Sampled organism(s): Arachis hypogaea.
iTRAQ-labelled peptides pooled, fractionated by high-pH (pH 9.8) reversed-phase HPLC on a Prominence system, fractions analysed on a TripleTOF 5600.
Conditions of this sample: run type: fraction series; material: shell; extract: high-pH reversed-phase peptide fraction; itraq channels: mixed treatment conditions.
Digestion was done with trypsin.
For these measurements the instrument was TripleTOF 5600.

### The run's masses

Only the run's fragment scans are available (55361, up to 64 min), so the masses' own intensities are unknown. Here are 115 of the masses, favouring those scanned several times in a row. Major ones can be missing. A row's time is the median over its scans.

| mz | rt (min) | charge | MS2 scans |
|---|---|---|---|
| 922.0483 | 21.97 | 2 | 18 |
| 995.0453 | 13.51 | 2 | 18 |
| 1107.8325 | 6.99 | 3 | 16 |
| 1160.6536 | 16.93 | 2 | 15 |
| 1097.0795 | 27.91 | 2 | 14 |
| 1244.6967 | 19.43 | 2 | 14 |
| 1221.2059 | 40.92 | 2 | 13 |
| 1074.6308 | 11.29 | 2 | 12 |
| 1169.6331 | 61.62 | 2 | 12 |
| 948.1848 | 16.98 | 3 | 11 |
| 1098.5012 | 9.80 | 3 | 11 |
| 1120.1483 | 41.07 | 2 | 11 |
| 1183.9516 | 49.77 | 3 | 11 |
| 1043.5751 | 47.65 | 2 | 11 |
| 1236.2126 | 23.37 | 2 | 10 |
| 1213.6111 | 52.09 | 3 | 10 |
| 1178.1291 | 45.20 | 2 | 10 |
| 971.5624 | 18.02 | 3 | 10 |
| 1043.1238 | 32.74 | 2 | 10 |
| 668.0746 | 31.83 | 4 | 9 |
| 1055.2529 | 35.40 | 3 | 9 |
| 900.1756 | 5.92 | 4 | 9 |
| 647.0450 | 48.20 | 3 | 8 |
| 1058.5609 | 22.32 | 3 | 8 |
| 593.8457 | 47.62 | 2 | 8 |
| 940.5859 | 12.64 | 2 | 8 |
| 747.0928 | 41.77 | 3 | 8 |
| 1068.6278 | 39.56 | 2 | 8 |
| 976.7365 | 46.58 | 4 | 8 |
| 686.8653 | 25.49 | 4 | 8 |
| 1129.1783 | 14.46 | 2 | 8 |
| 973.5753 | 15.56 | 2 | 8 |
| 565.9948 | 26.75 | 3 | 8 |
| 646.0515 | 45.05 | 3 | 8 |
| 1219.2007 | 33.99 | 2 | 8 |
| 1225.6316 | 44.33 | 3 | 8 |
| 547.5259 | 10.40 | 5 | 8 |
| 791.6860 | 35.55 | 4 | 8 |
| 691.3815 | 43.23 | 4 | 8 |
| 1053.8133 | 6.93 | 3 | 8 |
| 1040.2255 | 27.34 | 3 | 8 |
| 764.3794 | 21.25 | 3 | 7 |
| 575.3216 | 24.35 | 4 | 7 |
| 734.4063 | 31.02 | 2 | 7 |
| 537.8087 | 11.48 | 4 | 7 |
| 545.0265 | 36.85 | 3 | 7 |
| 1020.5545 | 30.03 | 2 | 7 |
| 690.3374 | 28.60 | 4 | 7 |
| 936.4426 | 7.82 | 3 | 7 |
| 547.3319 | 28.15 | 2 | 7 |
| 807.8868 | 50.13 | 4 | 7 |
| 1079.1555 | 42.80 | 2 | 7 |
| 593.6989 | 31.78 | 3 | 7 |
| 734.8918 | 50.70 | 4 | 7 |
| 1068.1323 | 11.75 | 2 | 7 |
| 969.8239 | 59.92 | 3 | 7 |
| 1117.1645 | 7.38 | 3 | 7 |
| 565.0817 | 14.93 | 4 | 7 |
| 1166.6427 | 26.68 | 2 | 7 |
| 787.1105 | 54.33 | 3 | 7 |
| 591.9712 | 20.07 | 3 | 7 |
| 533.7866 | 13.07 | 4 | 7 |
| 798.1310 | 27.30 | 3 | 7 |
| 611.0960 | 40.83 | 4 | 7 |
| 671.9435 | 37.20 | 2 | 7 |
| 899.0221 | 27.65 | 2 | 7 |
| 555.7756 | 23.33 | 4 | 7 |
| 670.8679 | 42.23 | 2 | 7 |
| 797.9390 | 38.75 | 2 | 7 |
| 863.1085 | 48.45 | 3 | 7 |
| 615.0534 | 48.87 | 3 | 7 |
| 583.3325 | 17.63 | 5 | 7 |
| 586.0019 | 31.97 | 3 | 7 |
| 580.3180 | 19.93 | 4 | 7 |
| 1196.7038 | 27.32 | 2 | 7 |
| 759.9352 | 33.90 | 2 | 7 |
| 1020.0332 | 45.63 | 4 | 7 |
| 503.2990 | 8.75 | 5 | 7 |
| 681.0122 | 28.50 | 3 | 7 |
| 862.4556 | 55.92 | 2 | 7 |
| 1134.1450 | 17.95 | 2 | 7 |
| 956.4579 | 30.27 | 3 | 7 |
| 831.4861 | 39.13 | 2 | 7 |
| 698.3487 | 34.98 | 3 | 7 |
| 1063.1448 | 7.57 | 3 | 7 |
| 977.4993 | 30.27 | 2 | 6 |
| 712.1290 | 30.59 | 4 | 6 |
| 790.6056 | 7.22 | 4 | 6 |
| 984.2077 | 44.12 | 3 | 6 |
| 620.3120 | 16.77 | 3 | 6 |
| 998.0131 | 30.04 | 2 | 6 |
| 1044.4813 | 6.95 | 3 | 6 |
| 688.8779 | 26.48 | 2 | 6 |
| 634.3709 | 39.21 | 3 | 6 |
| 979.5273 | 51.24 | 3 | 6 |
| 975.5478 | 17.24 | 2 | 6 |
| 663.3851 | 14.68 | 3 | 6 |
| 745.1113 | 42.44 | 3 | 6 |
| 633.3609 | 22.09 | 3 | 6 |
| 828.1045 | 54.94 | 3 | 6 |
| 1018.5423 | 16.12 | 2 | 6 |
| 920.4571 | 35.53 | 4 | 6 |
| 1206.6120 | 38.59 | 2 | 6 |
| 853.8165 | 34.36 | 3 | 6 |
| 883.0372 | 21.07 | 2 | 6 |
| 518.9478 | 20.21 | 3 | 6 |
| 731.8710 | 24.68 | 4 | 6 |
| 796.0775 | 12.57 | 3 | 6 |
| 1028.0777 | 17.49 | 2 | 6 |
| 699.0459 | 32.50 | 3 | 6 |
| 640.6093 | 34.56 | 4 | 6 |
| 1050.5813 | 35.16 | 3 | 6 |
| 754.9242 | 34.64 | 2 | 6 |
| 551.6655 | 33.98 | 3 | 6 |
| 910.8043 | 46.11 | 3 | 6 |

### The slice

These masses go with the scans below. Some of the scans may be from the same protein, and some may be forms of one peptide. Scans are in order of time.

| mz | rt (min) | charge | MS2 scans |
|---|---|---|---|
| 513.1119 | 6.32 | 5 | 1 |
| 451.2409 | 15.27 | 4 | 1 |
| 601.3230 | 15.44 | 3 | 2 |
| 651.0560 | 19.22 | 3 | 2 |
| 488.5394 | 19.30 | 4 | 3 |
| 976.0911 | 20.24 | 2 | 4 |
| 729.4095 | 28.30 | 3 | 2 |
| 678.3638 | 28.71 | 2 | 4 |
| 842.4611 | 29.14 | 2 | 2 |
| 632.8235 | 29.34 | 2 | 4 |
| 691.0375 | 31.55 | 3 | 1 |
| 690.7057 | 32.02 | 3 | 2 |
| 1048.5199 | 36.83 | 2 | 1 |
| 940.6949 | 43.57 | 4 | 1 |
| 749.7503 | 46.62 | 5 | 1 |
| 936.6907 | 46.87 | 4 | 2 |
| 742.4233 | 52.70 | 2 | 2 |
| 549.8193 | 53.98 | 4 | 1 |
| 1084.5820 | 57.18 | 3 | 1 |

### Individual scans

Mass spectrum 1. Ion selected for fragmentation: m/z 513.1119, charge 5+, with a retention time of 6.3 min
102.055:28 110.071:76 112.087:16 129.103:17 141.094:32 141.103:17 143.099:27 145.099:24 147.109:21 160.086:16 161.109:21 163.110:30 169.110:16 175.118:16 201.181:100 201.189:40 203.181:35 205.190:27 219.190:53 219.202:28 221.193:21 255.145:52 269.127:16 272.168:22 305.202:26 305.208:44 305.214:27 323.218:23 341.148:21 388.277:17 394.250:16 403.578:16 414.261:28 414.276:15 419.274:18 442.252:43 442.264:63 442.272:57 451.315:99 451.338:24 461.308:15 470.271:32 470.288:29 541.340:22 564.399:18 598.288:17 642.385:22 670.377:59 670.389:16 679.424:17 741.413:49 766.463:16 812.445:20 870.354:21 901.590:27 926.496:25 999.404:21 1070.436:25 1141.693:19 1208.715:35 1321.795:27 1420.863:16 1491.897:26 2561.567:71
Sequence: [iTRAQ8plex]-RGK[iTRAQ8plex]EELVAPAK[iTRAQ8plex]PTPR (prob. 99%)
Source protein: Benzyl alcohol O-benzoyltransferase (Ahy_B08g089998, A0A444XZD6)
Fragment matches: 2561.567 -> parent; 255.145 -> y2-NH3; 1208.715 -> b5; 470.271 -> y4; 102.055 -> immonium E; 414.261 -> y9^3; 1321.795 -> b6; 1491.897 -> b8; 272.168 -> y2; 1141.693 -> y8; 112.087 -> immonium R-NH3; 403.578 -> b5^3; 175.118 -> y1; 1420.863 -> b7; 461.308 -> b1

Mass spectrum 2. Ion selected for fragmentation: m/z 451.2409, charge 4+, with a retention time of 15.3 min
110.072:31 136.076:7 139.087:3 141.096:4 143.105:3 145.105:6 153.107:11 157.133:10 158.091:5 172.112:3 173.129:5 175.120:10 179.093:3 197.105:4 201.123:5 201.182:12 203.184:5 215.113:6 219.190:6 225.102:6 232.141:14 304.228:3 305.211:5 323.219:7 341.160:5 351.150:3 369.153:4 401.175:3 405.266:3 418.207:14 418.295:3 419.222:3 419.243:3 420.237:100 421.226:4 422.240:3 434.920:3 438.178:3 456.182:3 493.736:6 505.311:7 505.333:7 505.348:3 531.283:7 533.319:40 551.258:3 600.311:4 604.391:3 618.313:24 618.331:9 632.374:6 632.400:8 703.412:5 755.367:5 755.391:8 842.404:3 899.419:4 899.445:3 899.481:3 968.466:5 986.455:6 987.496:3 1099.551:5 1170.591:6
Sequence: [iTRAQ8plex]-DLVALSGSHSIGEGR (prob. 99%)
Source protein: Peroxidase (Ahy_A10g047994, A0A445B449)
Fragment matches: 420.237 -> b1; 533.319 -> b2; 110.072 -> immonium H; 618.313 -> y6; 232.141 -> y2; 418.207 -> y4; 175.120 -> y1; 755.391 -> y7; 632.400 -> b3; 505.333 -> a2; 531.283 -> y5; 1170.591 -> y12; 493.736 -> y10^2; 215.113 -> y2-NH3; 986.455 -> y10; 173.129 -> internal LS-CO; 1099.551 -> y11; 305.211 -> tag ion; 158.091 -> y1-NH3; 201.123 -> internal LS; 968.466 -> y10-H2O; 369.153 -> internal SGSH; 600.311 -> y6-H2O; 899.445 -> y9; 604.391 -> a3; 401.175 -> y4-NH3; 842.404 -> y8

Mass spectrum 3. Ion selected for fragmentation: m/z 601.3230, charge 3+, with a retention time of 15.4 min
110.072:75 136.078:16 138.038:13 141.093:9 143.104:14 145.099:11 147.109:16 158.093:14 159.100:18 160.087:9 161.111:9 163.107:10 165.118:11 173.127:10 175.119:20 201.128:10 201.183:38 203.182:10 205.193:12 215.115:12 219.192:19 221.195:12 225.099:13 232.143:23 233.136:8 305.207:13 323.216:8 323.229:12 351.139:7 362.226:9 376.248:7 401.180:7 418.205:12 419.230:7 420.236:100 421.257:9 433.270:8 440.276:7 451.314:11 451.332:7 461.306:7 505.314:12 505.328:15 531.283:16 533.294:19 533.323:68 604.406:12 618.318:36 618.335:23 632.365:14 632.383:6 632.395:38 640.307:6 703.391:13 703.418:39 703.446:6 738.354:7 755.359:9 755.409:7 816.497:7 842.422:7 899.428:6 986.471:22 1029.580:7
Same neutral mass as scan 2, in a different charge state and at about the same time. The peaks in common include scan 2's y1, y2, y4, y5, y6, y8, y9 and y10.
Sequence: [iTRAQ8plex]-DLVALSGSHSIGEGR (prob. 99%)
Source protein: Peroxidase (Ahy_A10g047994, A0A445B449)
Fragment matches: 420.236 -> b1; 110.072 -> immonium H; 533.323 -> b2; 703.418 -> b4; 632.395 -> b3; 618.318 -> y6; 232.143 -> y2; 986.471 -> y10; 175.119 -> y1; 531.283 -> y5; 505.328 -> a2; 158.093 -> y1-NH3; 225.099 -> internal SH; 418.205 -> y4; 604.406 -> a3; 215.115 -> y2-NH3; 1029.580 -> b8-H2O; 842.422 -> y8; 401.180 -> y4-NH3; 738.354 -> y7-NH3; 816.497 -> b5; 899.428 -> y9

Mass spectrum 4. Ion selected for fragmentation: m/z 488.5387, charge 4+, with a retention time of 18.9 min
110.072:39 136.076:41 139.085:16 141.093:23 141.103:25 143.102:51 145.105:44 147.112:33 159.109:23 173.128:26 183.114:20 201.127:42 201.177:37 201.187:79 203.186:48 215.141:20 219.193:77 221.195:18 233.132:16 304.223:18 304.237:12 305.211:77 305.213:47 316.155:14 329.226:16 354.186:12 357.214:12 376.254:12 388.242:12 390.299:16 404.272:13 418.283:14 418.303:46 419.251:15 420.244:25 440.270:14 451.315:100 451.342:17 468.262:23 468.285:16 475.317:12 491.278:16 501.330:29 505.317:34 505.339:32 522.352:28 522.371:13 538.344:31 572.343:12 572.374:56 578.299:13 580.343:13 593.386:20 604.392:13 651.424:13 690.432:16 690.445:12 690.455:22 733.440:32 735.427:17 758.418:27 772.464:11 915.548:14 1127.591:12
Sequence: [iTRAQ8plex]-LSVEVTVQTPAAK[iTRAQ8plex] (prob. 99%)
Source protein: Bet v I/Major latex protein domain-containing protein (Ahy_A07g031745, A0A445C4W0)
Fragment matches: 451.315 -> y1; 305.211 -> tag ion; 418.303 -> b1; 733.440 -> b4; 505.339 -> b2; 522.352 -> y2; 593.386 -> y3; 390.299 -> a1; 915.548 -> b6-H2O; 604.392 -> b3; 690.445 -> y4

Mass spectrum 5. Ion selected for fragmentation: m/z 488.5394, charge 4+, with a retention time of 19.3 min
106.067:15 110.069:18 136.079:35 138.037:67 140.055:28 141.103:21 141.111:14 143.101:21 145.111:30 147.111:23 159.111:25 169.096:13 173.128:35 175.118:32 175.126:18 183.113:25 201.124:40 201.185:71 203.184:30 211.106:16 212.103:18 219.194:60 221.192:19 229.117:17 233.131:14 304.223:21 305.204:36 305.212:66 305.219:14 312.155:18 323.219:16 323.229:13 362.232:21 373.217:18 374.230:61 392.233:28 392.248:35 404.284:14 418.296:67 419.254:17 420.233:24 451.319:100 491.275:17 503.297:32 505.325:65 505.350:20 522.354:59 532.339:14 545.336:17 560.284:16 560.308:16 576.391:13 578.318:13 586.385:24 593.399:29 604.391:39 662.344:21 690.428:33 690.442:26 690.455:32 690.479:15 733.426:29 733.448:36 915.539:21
The same precursor as scan 4 and at about the same time. Recurring here: that scan's b1, b3, b4, y1, y2, y3 and y4.
Sequence: [iTRAQ8plex]-LSVEVTVQTPAAK[iTRAQ8plex] (prob. 99%)
Source protein: Bet v I/Major latex protein domain-containing protein (Ahy_A07g031745, A0A445C4W0)
Fragment matches: 451.319 -> y1; 418.296 -> b1; 305.212 -> tag ion; 505.325 -> b2; 522.354 -> y2; 604.391 -> b3; 733.448 -> b4; 593.399 -> y3; 690.442 -> y4; 586.385 -> b3-H2O; 915.539 -> b6-H2O; 576.391 -> a3

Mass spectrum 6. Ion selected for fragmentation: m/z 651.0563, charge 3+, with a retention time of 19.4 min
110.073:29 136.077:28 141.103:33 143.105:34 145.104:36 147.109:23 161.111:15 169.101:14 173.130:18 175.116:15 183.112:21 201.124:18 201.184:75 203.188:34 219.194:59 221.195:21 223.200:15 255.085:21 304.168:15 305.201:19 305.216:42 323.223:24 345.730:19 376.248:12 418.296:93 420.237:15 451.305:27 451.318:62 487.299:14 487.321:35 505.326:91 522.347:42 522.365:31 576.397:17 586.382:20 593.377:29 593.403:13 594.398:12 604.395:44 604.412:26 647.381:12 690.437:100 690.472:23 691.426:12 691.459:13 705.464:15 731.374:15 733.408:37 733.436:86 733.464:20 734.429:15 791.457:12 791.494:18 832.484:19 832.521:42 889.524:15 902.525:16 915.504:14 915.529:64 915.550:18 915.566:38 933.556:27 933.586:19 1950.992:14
Same neutral mass as scan 5, at another charge and at about the same time. The peaks in common include that scan's b1, b2, b3, b4, y1, y2, y3 and y4.
Sequence: [iTRAQ8plex]-LSVEVTVQTPAAK[iTRAQ8plex] (prob. 99%)
Source protein: Bet v I/Major latex protein domain-containing protein (Ahy_A07g031745, A0A445C4W0)
Fragment matches: 690.437 -> y4; 418.296 -> b1; 505.326 -> b2; 733.436 -> b4; 451.318 -> y1; 604.395 -> b3; 522.347 -> y2; 832.521 -> b5; 487.321 -> b2-H2O; 933.556 -> b6; 586.382 -> b3-H2O; 345.730 -> y4^2; 791.494 -> y5; 915.550 -> b6-H2O; 576.397 -> a3; 902.525 -> y6-NH3; 593.403 -> y3

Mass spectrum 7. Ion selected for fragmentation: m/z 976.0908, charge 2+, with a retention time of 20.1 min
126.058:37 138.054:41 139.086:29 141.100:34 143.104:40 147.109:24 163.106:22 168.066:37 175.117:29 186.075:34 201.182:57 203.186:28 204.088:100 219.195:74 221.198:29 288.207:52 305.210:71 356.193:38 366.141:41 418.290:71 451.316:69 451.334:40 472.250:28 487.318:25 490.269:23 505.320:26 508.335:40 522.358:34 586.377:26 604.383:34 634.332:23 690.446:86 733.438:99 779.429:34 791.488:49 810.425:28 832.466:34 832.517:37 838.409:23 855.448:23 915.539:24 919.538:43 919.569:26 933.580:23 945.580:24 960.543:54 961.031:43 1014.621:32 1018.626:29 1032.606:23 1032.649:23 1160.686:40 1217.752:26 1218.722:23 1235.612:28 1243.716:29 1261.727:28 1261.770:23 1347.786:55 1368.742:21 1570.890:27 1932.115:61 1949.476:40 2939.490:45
Same neutral mass as scan 6, at another charge. Recurring here: that scan's b1, b2, b4, b5, y1, y2, y4 and y5.
Sequence: [iTRAQ8plex]-LSVEVTVQTPAAK[iTRAQ8plex] (prob. 99%)
Source protein: Bet v I/Major latex protein domain-containing protein (Ahy_A07g031745, A0A445C4W0)
Fragment matches: 733.438 -> b4; 690.446 -> y4; 418.290 -> b1; 305.210 -> tag ion; 451.316 -> y1; 1347.786 -> y10; 791.488 -> y5; 919.538 -> y6; 1160.686 -> b8; 832.517 -> b5; 522.358 -> y2; 1014.621 -> b7-H2O; 1018.626 -> y7; 1243.716 -> b9-H2O; 1261.727 -> b9; 586.377 -> b3-H2O; 505.320 -> b2; 487.318 -> b2-H2O; 915.539 -> b6-H2O; 1218.722 -> y9; 1032.606 -> b7

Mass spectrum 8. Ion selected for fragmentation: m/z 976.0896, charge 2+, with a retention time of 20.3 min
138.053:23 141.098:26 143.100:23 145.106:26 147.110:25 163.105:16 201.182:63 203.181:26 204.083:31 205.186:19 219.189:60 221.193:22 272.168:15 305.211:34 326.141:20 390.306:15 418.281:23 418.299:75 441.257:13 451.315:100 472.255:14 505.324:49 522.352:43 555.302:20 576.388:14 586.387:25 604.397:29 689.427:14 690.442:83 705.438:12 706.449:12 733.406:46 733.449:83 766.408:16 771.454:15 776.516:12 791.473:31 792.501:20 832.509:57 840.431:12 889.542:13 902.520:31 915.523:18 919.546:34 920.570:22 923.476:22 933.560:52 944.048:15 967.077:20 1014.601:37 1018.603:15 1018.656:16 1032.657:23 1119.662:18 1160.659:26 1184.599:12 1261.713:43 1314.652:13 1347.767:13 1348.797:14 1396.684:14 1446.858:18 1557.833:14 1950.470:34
The same precursor as scan 7 and at about the same time. Recurring here: that scan's b5, b9, y1, y2, y4, y6, y7 and y10.
Sequence: [iTRAQ8plex]-LSVEVTVQTPAAK[iTRAQ8plex] (prob. 99%)
Source protein: Bet v I/Major latex protein domain-containing protein (Ahy_A07g031745, A0A445C4W0)
Fragment matches: 451.315 -> y1; 690.442 -> y4; 733.449 -> b4; 418.299 -> b1; 832.509 -> b5; 933.560 -> b6; 505.324 -> b2; 522.352 -> y2; 1261.713 -> b9; 1014.601 -> b7-H2O; 305.211 -> tag ion; 919.546 -> y6; 902.520 -> y6-NH3; 604.397 -> b3; 586.387 -> b3-H2O; 967.077 -> parent-H2O^2; 1446.858 -> y11; 1119.662 -> y8; 390.306 -> a1; 1018.603 -> y7; 1347.767 -> y10; 705.438 -> a4

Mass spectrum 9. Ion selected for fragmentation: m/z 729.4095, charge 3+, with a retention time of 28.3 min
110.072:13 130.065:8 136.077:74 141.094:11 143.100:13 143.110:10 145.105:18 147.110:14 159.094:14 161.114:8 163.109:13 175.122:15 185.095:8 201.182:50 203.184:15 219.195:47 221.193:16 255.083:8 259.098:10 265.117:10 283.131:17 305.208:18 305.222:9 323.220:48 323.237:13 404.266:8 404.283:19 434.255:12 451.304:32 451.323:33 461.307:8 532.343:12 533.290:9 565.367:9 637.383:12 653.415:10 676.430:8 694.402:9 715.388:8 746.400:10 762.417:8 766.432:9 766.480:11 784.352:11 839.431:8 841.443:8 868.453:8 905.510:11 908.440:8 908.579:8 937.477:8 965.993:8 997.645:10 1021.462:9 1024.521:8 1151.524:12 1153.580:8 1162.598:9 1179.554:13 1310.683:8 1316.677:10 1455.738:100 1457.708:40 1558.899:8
Sequence: [iTRAQ8plex]-FLEENQNVAALTTK[iTRAQ8plex] (prob. 90%)
Source protein: a variant or close relative of Uridine 5'-monophosphate synthase (Ahy_B04g071909, A0A444ZLZ9)
Fragment matches: 451.323 -> y1; 653.415 -> y3; 565.367 -> b2; 694.402 -> b3; 908.579 -> y6; 937.477 -> b5

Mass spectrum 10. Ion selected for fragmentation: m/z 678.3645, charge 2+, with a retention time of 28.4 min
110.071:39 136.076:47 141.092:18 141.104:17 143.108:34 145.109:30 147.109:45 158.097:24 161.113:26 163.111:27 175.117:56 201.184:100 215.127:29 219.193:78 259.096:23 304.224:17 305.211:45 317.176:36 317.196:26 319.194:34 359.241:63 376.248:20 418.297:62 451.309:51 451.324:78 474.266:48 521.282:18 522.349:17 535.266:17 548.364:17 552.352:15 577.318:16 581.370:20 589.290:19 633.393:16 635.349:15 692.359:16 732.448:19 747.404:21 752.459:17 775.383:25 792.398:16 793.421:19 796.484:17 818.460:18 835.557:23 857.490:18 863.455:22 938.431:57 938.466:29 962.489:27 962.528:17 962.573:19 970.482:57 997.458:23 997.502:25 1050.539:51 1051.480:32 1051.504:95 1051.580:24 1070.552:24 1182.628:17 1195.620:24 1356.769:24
Sequence: [iTRAQ8plex]-LYWDDLAR (prob. 99%)
Source protein: Acidic endochitinase (DS421_19g668200, A0A6B9VCC1)
Fragment matches: 359.241 -> y3; 418.297 -> b1; 938.431 -> y7; 175.117 -> y1; 474.266 -> y4; 136.076 -> immonium Y; 305.211 -> tag ion; 775.383 -> y6; 997.502 -> b5; 581.370 -> b2; 589.290 -> y5

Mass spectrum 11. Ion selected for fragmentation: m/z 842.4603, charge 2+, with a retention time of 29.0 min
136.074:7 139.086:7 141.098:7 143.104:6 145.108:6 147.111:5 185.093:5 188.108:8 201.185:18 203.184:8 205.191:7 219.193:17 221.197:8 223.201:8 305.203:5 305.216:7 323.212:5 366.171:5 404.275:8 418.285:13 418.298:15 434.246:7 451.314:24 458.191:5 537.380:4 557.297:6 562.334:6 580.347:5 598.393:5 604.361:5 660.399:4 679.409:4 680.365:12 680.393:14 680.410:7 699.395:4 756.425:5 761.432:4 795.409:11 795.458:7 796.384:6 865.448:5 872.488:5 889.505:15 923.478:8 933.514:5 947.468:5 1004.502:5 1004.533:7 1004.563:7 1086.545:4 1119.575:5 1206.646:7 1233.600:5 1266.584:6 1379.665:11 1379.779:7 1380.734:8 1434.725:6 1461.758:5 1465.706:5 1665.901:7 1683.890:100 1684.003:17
Sequence: [iTRAQ8plex]-LFDN[Deamidated]QYFK[iTRAQ8plex] (prob. 99%)
Source protein: Peroxidase (Ahy_A10g047994, A0A445B449)
Fragment matches: 451.314 -> y1; 418.298 -> b1; 889.505 -> y4; 680.393 -> b3; 795.409 -> b4; 923.478 -> b5; 1004.533 -> y5; 136.074 -> immonium Y; 1233.600 -> b7; 598.393 -> y2; 1119.575 -> y6; 872.488 -> y4-NH3; 1086.545 -> b6; 537.380 -> a2

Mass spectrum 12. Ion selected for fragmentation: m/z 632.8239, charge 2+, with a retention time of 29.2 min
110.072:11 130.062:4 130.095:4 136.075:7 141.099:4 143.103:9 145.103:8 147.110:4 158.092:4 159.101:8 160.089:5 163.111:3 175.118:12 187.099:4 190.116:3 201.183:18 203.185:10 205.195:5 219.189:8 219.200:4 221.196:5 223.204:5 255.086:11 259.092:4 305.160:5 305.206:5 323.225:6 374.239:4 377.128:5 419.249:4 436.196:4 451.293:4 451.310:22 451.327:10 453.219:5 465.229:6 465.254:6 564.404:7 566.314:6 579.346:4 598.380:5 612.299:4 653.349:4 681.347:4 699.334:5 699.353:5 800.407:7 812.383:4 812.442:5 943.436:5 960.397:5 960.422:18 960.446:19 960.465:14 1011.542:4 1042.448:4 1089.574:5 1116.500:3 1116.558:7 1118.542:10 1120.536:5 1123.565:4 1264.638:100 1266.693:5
Sequence: [iTRAQ8plex]-C[Carbamidomethyl]FSIMFR (prob. 90%)
Source protein: Peroxidase (Ahy_A10g047994, A0A445B449)
Fragment matches: 175.118 -> y1; 800.407 -> y6; 566.314 -> y4; 699.353 -> b3; 305.160 -> y2-NH3; 453.219 -> y3; 812.442 -> b4; 158.092 -> y1-NH3; 653.349 -> y5; 436.196 -> y3-NH3

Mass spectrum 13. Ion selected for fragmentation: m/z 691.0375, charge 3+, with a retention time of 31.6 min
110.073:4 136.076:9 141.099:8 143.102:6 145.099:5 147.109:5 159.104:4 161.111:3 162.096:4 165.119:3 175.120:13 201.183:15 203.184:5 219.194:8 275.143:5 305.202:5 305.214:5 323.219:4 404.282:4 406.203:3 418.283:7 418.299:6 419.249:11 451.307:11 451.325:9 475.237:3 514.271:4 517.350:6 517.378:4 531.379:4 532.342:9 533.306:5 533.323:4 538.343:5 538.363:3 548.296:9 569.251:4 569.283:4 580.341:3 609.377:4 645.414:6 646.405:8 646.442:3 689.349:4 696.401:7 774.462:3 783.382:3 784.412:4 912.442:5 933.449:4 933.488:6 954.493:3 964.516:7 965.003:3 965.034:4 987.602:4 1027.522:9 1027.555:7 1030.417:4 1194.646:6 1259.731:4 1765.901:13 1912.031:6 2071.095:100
Sequence: [iTRAQ8plex]-NEIIRVEETLYGSSR isolated at M+1 (prob. 75%)
Source protein: Sedoheptulose-1,7-bisphosphatase, chloroplastic (Ahy_A07g032659, A0A445C7I8), if the peptide is right
Fragment matches: 175.120 -> y1; 419.249 -> b1; 548.296 -> b2; 136.076 -> immonium Y; 305.214 -> tag ion; 912.442 -> y8; 774.462 -> b4; 406.203 -> y4

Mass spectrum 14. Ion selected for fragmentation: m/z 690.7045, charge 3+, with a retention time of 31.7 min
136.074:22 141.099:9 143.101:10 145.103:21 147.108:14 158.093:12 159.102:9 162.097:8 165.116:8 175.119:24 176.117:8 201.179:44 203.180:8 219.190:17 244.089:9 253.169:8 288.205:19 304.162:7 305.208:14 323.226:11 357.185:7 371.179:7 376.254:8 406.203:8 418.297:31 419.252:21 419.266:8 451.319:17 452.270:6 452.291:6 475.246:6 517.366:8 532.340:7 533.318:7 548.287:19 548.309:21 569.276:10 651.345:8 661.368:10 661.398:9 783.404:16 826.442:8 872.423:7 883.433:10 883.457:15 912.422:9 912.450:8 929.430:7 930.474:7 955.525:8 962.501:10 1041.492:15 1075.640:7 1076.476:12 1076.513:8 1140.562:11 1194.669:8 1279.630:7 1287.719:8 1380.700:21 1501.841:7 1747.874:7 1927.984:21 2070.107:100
Sequence: [iTRAQ8plex]-NEIIRVEETLYGSSR (prob. 99%)
Source protein: Sedoheptulose-1,7-bisphosphatase, chloroplastic (Ahy_A07g032659, A0A445C7I8)
Fragment matches: 2070.107 -> parent; 175.119 -> y1; 136.074 -> immonium Y; 419.252 -> b1; 548.287 -> b2; 783.404 -> y7; 1041.492 -> y9; 158.093 -> y1-NH3; 1140.562 -> y10; 569.276 -> y5; 406.203 -> y4; 826.442 -> y14^2; 1287.719 -> b8; 912.450 -> y8; 1279.630 -> y11-NH3; 1501.841 -> b10

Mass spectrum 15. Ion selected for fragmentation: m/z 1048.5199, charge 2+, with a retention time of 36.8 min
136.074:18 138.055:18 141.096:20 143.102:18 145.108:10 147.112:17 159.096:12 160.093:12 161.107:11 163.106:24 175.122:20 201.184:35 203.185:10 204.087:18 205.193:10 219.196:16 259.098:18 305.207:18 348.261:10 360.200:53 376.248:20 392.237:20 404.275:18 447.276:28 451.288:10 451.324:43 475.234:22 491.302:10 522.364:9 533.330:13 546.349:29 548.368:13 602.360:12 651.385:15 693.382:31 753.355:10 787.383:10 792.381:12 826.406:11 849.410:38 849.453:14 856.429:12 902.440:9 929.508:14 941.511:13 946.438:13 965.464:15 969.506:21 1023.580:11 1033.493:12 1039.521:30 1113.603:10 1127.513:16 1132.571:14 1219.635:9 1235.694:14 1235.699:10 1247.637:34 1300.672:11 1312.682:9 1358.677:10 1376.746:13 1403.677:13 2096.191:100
Sequence: [iTRAQ8plex]-SVSDYLYN[Deamidated]NFLN[Deamidated]GQR (prob. 90%)
Source protein: Acidic endochitinase (DS421_19g668200, A0A6B9VCC1)
Fragment matches: 360.200 -> y3; 849.410 -> y7; 693.382 -> b4; 1039.521 -> parent-H2O^2; 475.234 -> y4; 969.506 -> b6; 175.122 -> y1; 392.237 -> b1; 136.074 -> immonium Y; 1127.513 -> y9; 1132.571 -> b7; 1403.677 -> y11; 856.429 -> b5

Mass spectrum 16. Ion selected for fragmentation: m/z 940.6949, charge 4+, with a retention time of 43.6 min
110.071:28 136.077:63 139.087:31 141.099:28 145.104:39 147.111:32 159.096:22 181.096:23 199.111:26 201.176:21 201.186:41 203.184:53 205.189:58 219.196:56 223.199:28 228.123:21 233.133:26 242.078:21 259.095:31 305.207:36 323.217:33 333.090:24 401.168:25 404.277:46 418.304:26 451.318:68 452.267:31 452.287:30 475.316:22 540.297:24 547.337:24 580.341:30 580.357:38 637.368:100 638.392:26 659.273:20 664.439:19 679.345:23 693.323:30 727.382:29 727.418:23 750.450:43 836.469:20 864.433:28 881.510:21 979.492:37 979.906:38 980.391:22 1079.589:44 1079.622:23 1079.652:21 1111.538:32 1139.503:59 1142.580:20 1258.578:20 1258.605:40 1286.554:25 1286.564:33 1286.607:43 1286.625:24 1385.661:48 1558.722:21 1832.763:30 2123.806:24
Sequence: [iTRAQ8plex]-FQFHDC[Carbamidomethyl]FVNGC[Carbamidomethyl]DGSM[Oxidation]LLDDTPTMLGEK[iTRAQ8plex] isolated at M+1 (prob. 50%); or [iTRAQ8plex]-FQFHDC[Carbamidomethyl]FVN[Deamidated]GC[Carbamidomethyl]DGSM[Oxidation]LLDDTPTMLGEK[iTRAQ8plex] (prob. 40%)
The extra dalton could be deamidation or an isotope peak.
Source protein: Peroxidase (Ahy_A10g047994, A0A445B449)
Fragment matches under the best match: 451.318 -> y1; 1139.503 -> b6; 1385.661 -> b8; 1286.607 -> b7; 1258.605 -> a7; 580.357 -> y2; 979.906 -> b14-NH3^2; 979.492 -> b5; 452.287 -> b1; 580.341 -> b2; 693.323 -> b8^2; 110.071 -> immonium H; 540.297 -> y7^2; 1079.622 -> y7; 727.418 -> b3; 881.510 -> y5

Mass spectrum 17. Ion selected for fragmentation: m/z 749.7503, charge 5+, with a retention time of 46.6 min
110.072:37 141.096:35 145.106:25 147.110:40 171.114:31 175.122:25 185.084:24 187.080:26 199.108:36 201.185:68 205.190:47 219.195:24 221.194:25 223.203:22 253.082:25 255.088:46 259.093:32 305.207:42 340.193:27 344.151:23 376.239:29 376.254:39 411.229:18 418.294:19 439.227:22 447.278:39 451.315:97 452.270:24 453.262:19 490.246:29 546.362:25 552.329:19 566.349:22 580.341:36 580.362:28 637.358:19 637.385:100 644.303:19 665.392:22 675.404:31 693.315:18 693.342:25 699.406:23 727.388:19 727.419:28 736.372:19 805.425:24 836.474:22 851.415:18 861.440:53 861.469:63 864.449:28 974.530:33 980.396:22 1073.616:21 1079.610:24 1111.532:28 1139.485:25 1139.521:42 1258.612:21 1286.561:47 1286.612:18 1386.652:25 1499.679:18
Sequence: [iTRAQ8plex]-FQFHDC[Carbamidomethyl]FVN[Deamidated]GC[Carbamidomethyl]DGSMLLDDTPTMLGEK[iTRAQ8plex] isolated at M+1 (prob. 65%); or [iTRAQ8plex]-FQFHDC[Carbamidomethyl]FVNGC[Carbamidomethyl]DGSMLLDDTPTMLGEK[iTRAQ8plex] isolated at M+2 (prob. 20%)
The extra dalton could be deamidation or an isotope peak.
Source protein: Peroxidase (Ahy_A10g047994, A0A445B449)
Fragment matches under the best match: 637.385 -> y3; 451.315 -> y1; 1139.521 -> b6; 110.072 -> immonium H; 580.341 -> b2; 490.246 -> b5^2; 580.362 -> y2; 727.419 -> b3; 1111.532 -> a6; 693.342 -> b8^2; 1079.610 -> y7; 699.406 -> a3; 980.396 -> b14-NH3^2; 1286.612 -> b7

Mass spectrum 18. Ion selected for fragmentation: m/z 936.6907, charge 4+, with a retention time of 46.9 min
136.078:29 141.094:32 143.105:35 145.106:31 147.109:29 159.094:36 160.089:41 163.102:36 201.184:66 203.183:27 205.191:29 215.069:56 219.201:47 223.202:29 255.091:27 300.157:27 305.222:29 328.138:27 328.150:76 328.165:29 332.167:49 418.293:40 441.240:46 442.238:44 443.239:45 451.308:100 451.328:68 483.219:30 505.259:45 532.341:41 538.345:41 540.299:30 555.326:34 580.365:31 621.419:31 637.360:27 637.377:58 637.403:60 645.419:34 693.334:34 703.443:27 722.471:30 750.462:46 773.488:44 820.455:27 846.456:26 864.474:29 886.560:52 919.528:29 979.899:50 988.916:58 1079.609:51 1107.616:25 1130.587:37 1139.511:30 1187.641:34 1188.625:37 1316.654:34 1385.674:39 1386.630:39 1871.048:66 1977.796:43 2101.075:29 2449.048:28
Sequence: [iTRAQ8plex]-FQFHDC[Carbamidomethyl]FVN[Deamidated]GC[Carbamidomethyl]DGSMLLDDTPTMLGEK[iTRAQ8plex] (prob. 75%); or [iTRAQ8plex]-FQFHDC[Carbamidomethyl]FVNGC[Carbamidomethyl]DGSMLLDDTPTMLGEK[iTRAQ8plex] isolated at M+1 (prob. 5%)
The extra dalton could be deamidation or an isotope peak.
Source protein: Peroxidase (Ahy_A10g047994, A0A445B449), if the peptide is right
Fragment matches under the best match: 637.377 -> y3; 988.916 -> b14^2; 1079.609 -> y7; 979.899 -> b14-H2O^2; 332.167 -> internal SML; 750.462 -> y4; 1385.674 -> b8; 693.334 -> b8^2; 580.365 -> y2; 540.299 -> y7^2; 1139.511 -> b6; 864.474 -> b4; 2449.048 -> b18; 300.157 -> internal TPT; 846.456 -> b4-H2O

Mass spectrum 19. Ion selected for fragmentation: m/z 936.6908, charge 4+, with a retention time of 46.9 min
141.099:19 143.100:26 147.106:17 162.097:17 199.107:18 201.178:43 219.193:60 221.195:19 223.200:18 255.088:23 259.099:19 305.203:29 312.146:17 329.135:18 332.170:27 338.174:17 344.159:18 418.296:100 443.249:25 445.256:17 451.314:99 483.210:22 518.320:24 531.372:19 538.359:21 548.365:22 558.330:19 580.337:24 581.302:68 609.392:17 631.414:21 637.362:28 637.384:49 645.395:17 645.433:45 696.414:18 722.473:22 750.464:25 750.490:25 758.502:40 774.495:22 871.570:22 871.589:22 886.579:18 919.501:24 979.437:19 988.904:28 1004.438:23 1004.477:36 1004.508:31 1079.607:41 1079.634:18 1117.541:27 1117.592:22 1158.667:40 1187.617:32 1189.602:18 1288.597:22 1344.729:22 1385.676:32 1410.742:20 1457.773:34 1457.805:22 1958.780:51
Sequence: [iTRAQ8plex]-FQFHDC[Carbamidomethyl]FVN[Deamidated]GC[Carbamidomethyl]DGSMLLDDTPTMLGEK[iTRAQ8plex] (prob. 70%); or [iTRAQ8plex]-FQFHDC[Carbamidomethyl]FVNGC[Carbamidomethyl]DGSMLLDDTPTMLGEK[iTRAQ8plex] isolated at M+1 (prob. 10%)
The extra dalton could be deamidation or an isotope peak.
Source protein: Peroxidase (Ahy_A10g047994, A0A445B449), if the peptide is right
Fragment matches under the best match: 451.314 -> y1; 1958.780 -> b14-H2O; 637.384 -> y3; 1079.607 -> y7; 1385.676 -> b8; 988.904 -> b14^2; 750.464 -> y4; 580.337 -> b2

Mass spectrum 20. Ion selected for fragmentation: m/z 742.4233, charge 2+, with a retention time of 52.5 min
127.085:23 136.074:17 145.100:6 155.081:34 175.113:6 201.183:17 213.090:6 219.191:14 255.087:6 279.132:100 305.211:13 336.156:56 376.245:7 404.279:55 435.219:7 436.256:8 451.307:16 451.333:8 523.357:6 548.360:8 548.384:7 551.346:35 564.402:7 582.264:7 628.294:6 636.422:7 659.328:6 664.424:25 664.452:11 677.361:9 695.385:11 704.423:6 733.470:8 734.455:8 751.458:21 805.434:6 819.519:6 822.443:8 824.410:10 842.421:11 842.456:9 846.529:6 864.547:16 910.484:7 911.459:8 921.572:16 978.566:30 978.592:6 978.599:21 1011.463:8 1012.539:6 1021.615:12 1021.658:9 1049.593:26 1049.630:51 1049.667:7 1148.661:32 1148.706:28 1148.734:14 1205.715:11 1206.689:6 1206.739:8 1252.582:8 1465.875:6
Sequence: [iTRAQ8plex]-VFLSLGGAVGPY (prob. 99%)
Source protein: Acidic endochitinase (DS421_19g668200, A0A6B9VCC1)
Fragment matches: 279.132 -> y2; 336.156 -> y3; 404.279 -> b1; 1049.630 -> b8; 551.346 -> b2; 155.081 -> internal GP; 1148.706 -> b9; 664.424 -> b3; 127.085 -> internal GP-CO; 751.458 -> b4; 136.074 -> immonium Y; 864.547 -> b5; 921.572 -> b6; 305.211 -> tag ion; 1205.715 -> b10; 733.470 -> b4-H2O; 435.219 -> y4; 846.529 -> b5-H2O; 978.592 -> b7; 523.357 -> a2

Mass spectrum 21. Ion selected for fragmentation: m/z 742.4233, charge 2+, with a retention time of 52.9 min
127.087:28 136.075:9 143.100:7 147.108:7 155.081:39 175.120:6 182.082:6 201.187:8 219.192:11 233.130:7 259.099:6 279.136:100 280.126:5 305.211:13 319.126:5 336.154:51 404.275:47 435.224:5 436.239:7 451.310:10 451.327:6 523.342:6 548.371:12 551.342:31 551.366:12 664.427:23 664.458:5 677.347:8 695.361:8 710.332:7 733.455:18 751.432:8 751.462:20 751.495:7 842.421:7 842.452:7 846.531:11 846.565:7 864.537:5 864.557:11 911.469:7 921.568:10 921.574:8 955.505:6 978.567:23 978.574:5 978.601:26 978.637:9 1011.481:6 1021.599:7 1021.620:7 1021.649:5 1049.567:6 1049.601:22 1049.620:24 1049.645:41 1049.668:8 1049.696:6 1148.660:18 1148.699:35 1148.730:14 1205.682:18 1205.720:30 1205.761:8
The same precursor as scan 20 and at about the same time. Shared peaks include scan 20's b6, b7, b8, b9, b10, y2, y3 and y4.
Sequence: [iTRAQ8plex]-VFLSLGGAVGPY (prob. 99%)
Source protein: Acidic endochitinase (DS421_19g668200, A0A6B9VCC1)
Fragment matches: 279.136 -> y2; 336.154 -> y3; 404.275 -> b1; 155.081 -> internal GP; 1148.699 -> b9; 551.342 -> b2; 1205.720 -> b10; 127.087 -> internal GP-CO; 978.601 -> b7; 1049.620 -> b8; 664.427 -> b3; 751.462 -> b4; 733.455 -> b4-H2O; 305.211 -> tag ion; 864.557 -> b5; 846.531 -> b5-H2O; 921.568 -> b6; 136.075 -> immonium Y; 182.082 -> y1; 435.224 -> y4

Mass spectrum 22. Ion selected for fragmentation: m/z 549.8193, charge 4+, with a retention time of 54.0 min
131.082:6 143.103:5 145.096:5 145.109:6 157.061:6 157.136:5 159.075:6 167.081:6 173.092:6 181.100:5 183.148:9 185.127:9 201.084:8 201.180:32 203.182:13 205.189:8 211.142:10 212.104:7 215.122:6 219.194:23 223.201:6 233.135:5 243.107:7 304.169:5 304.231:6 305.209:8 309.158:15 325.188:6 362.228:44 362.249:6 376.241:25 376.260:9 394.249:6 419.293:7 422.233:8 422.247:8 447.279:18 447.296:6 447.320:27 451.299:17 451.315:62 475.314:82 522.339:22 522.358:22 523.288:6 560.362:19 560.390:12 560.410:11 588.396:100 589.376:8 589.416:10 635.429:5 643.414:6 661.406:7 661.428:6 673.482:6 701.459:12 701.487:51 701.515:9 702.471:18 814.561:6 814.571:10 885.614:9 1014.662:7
Sequence: [iTRAQ8plex]-GLLLLAEMSSAGNLAK[iTRAQ8plex] (prob. 99%)
Source protein: Uridine 5'-monophosphate synthase (Ahy_B04g071909, A0A444ZLZ9)
Fragment matches: 588.396 -> b3; 475.314 -> b2; 451.315 -> y1; 701.487 -> b4; 362.228 -> b1; 447.320 -> a2; 522.358 -> y2; 560.410 -> a3; 814.571 -> b5; 885.614 -> b6; 185.127 -> internal LA; 305.209 -> tag ion; 243.107 -> internal AGN; 1014.662 -> b7; 159.075 -> internal SA; 131.082 -> internal SA-CO; 635.429 -> y3

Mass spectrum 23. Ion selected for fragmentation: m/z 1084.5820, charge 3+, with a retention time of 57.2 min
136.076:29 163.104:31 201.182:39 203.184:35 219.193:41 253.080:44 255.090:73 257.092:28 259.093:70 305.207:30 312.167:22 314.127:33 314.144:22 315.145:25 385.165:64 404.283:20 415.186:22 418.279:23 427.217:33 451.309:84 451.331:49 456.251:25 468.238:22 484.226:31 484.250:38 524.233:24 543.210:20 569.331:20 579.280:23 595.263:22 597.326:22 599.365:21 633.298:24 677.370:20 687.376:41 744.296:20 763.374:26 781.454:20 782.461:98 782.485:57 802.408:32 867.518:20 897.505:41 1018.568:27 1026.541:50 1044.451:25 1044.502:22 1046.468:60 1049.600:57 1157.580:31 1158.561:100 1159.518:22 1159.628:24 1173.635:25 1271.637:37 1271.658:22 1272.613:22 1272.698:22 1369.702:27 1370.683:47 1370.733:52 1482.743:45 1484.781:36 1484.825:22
Sequence: [iTRAQ8plex]-VDLK[iTRAQ8plex]AWIC[Carbamidomethyl]VSDNFDVVETTK[iTRAQ8plex] (prob. 20%); or [Acetyl]-MRPAVIATLLLLLLMVEISSC[Carbamidomethyl]M[Oxidation]ATYNNR (prob. 15%); or [Acetyl]-MRPAVIATLLLLLLM[Oxidation]VEISSC[Carbamidomethyl]MATYNNR (prob. 10%)
Fragment matches under the best match: 782.461 -> y4; 404.283 -> b1

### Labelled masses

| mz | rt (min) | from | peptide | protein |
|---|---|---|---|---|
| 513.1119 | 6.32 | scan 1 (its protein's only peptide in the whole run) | [iTRAQ8plex]-RGK[iTRAQ8plex]EELVAPAK[iTRAQ8plex]PTPR | Benzyl alcohol O-benzoyltransferase (A0A444XZD6) (rests on one peptide) |
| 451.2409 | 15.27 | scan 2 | [iTRAQ8plex]-DLVALSGSHSIGEGR | Peroxidase (A0A445B449) |
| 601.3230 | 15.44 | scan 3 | [iTRAQ8plex]-DLVALSGSHSIGEGR | Peroxidase (A0A445B449) |
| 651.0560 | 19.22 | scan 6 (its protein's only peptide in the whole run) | [iTRAQ8plex]-LSVEVTVQTPAAK[iTRAQ8plex] | Bet v I/Major latex protein domain-containing protein (A0A445C4W0) (rests on one peptide) |
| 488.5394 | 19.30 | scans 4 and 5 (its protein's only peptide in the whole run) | [iTRAQ8plex]-LSVEVTVQTPAAK[iTRAQ8plex] | Bet v I/Major latex protein domain-containing protein (A0A445C4W0) (rests on one peptide) |
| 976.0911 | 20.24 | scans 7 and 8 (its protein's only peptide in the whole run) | [iTRAQ8plex]-LSVEVTVQTPAAK[iTRAQ8plex] | Bet v I/Major latex protein domain-containing protein (A0A445C4W0) (rests on one peptide) |
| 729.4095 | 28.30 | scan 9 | [iTRAQ8plex]-FLEENQNVAALTTK[iTRAQ8plex] | a variant or close relative of Uridine 5'-monophosphate synthase (A0A444ZLZ9) |
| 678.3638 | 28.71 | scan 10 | [iTRAQ8plex]-LYWDDLAR | Acidic endochitinase (A0A6B9VCC1) |
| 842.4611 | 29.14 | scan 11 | [iTRAQ8plex]-LFDN[Deamidated]QYFK[iTRAQ8plex] | Peroxidase (A0A445B449) |
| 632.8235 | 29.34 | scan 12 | [iTRAQ8plex]-C[Carbamidomethyl]FSIMFR | Peroxidase (A0A445B449) |
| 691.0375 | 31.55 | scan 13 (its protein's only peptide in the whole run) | [iTRAQ8plex]-NEIIRVEETLYGSSR isolated at M+1 (uncertain) | Sedoheptulose-1,7-bisphosphatase, chloroplastic (A0A445C7I8), if the peptide is right (rests on one peptide) |
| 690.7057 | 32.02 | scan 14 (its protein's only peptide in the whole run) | [iTRAQ8plex]-NEIIRVEETLYGSSR | Sedoheptulose-1,7-bisphosphatase, chloroplastic (A0A445C7I8) (rests on one peptide) |
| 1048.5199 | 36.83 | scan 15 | [iTRAQ8plex]-SVSDYLYN[Deamidated]NFLN[Deamidated]GQR | Acidic endochitinase (A0A6B9VCC1) |
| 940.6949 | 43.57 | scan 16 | [iTRAQ8plex]-FQFHDC[Carbamidomethyl]FVNGC[Carbamidomethyl]DGSM[Oxidation]LLDDTPTMLGEK[iTRAQ8plex] isolated at M+1 (uncertain) | Peroxidase (A0A445B449) |
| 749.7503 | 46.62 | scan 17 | [iTRAQ8plex]-FQFHDC[Carbamidomethyl]FVN[Deamidated]GC[Carbamidomethyl]DGSMLLDDTPTMLGEK[iTRAQ8plex] isolated at M+1 (uncertain) | Peroxidase (A0A445B449) |
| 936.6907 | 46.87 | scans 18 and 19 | [iTRAQ8plex]-FQFHDC[Carbamidomethyl]FVN[Deamidated]GC[Carbamidomethyl]DGSMLLDDTPTMLGEK[iTRAQ8plex] (uncertain) | Peroxidase (A0A445B449), if the peptide is right |
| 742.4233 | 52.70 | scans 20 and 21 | [iTRAQ8plex]-VFLSLGGAVGPY | Acidic endochitinase (A0A6B9VCC1) |
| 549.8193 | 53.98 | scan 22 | [iTRAQ8plex]-GLLLLAEMSSAGNLAK[iTRAQ8plex] | Uridine 5'-monophosphate synthase (A0A444ZLZ9) |
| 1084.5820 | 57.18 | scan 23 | [iTRAQ8plex]-VDLK[iTRAQ8plex]AWIC[Carbamidomethyl]VSDNFDVVETTK[iTRAQ8plex] (only a guess) | - |

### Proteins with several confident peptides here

- Scans 2, 3, 11, 12, 16 and 17: 4 peptides of Peroxidase (Ahy_A10g047994, A0A445B449). These scans cover residues 64-90, 186-207 and 251-258 of its 344 residues. Scans 18 and 19 may belong here too.
- Scans 9 and 22: 2 peptides of Uridine 5'-monophosphate synthase (Ahy_B04g071909, A0A444ZLZ9) or of its close relatives.
- Scans 10, 15, 20 and 21: 3 peptides of Acidic endochitinase (DS421_19g668200, A0A6B9VCC1). These scans cover residues 102-113, 123-137 and 158-165 of its 339 residues.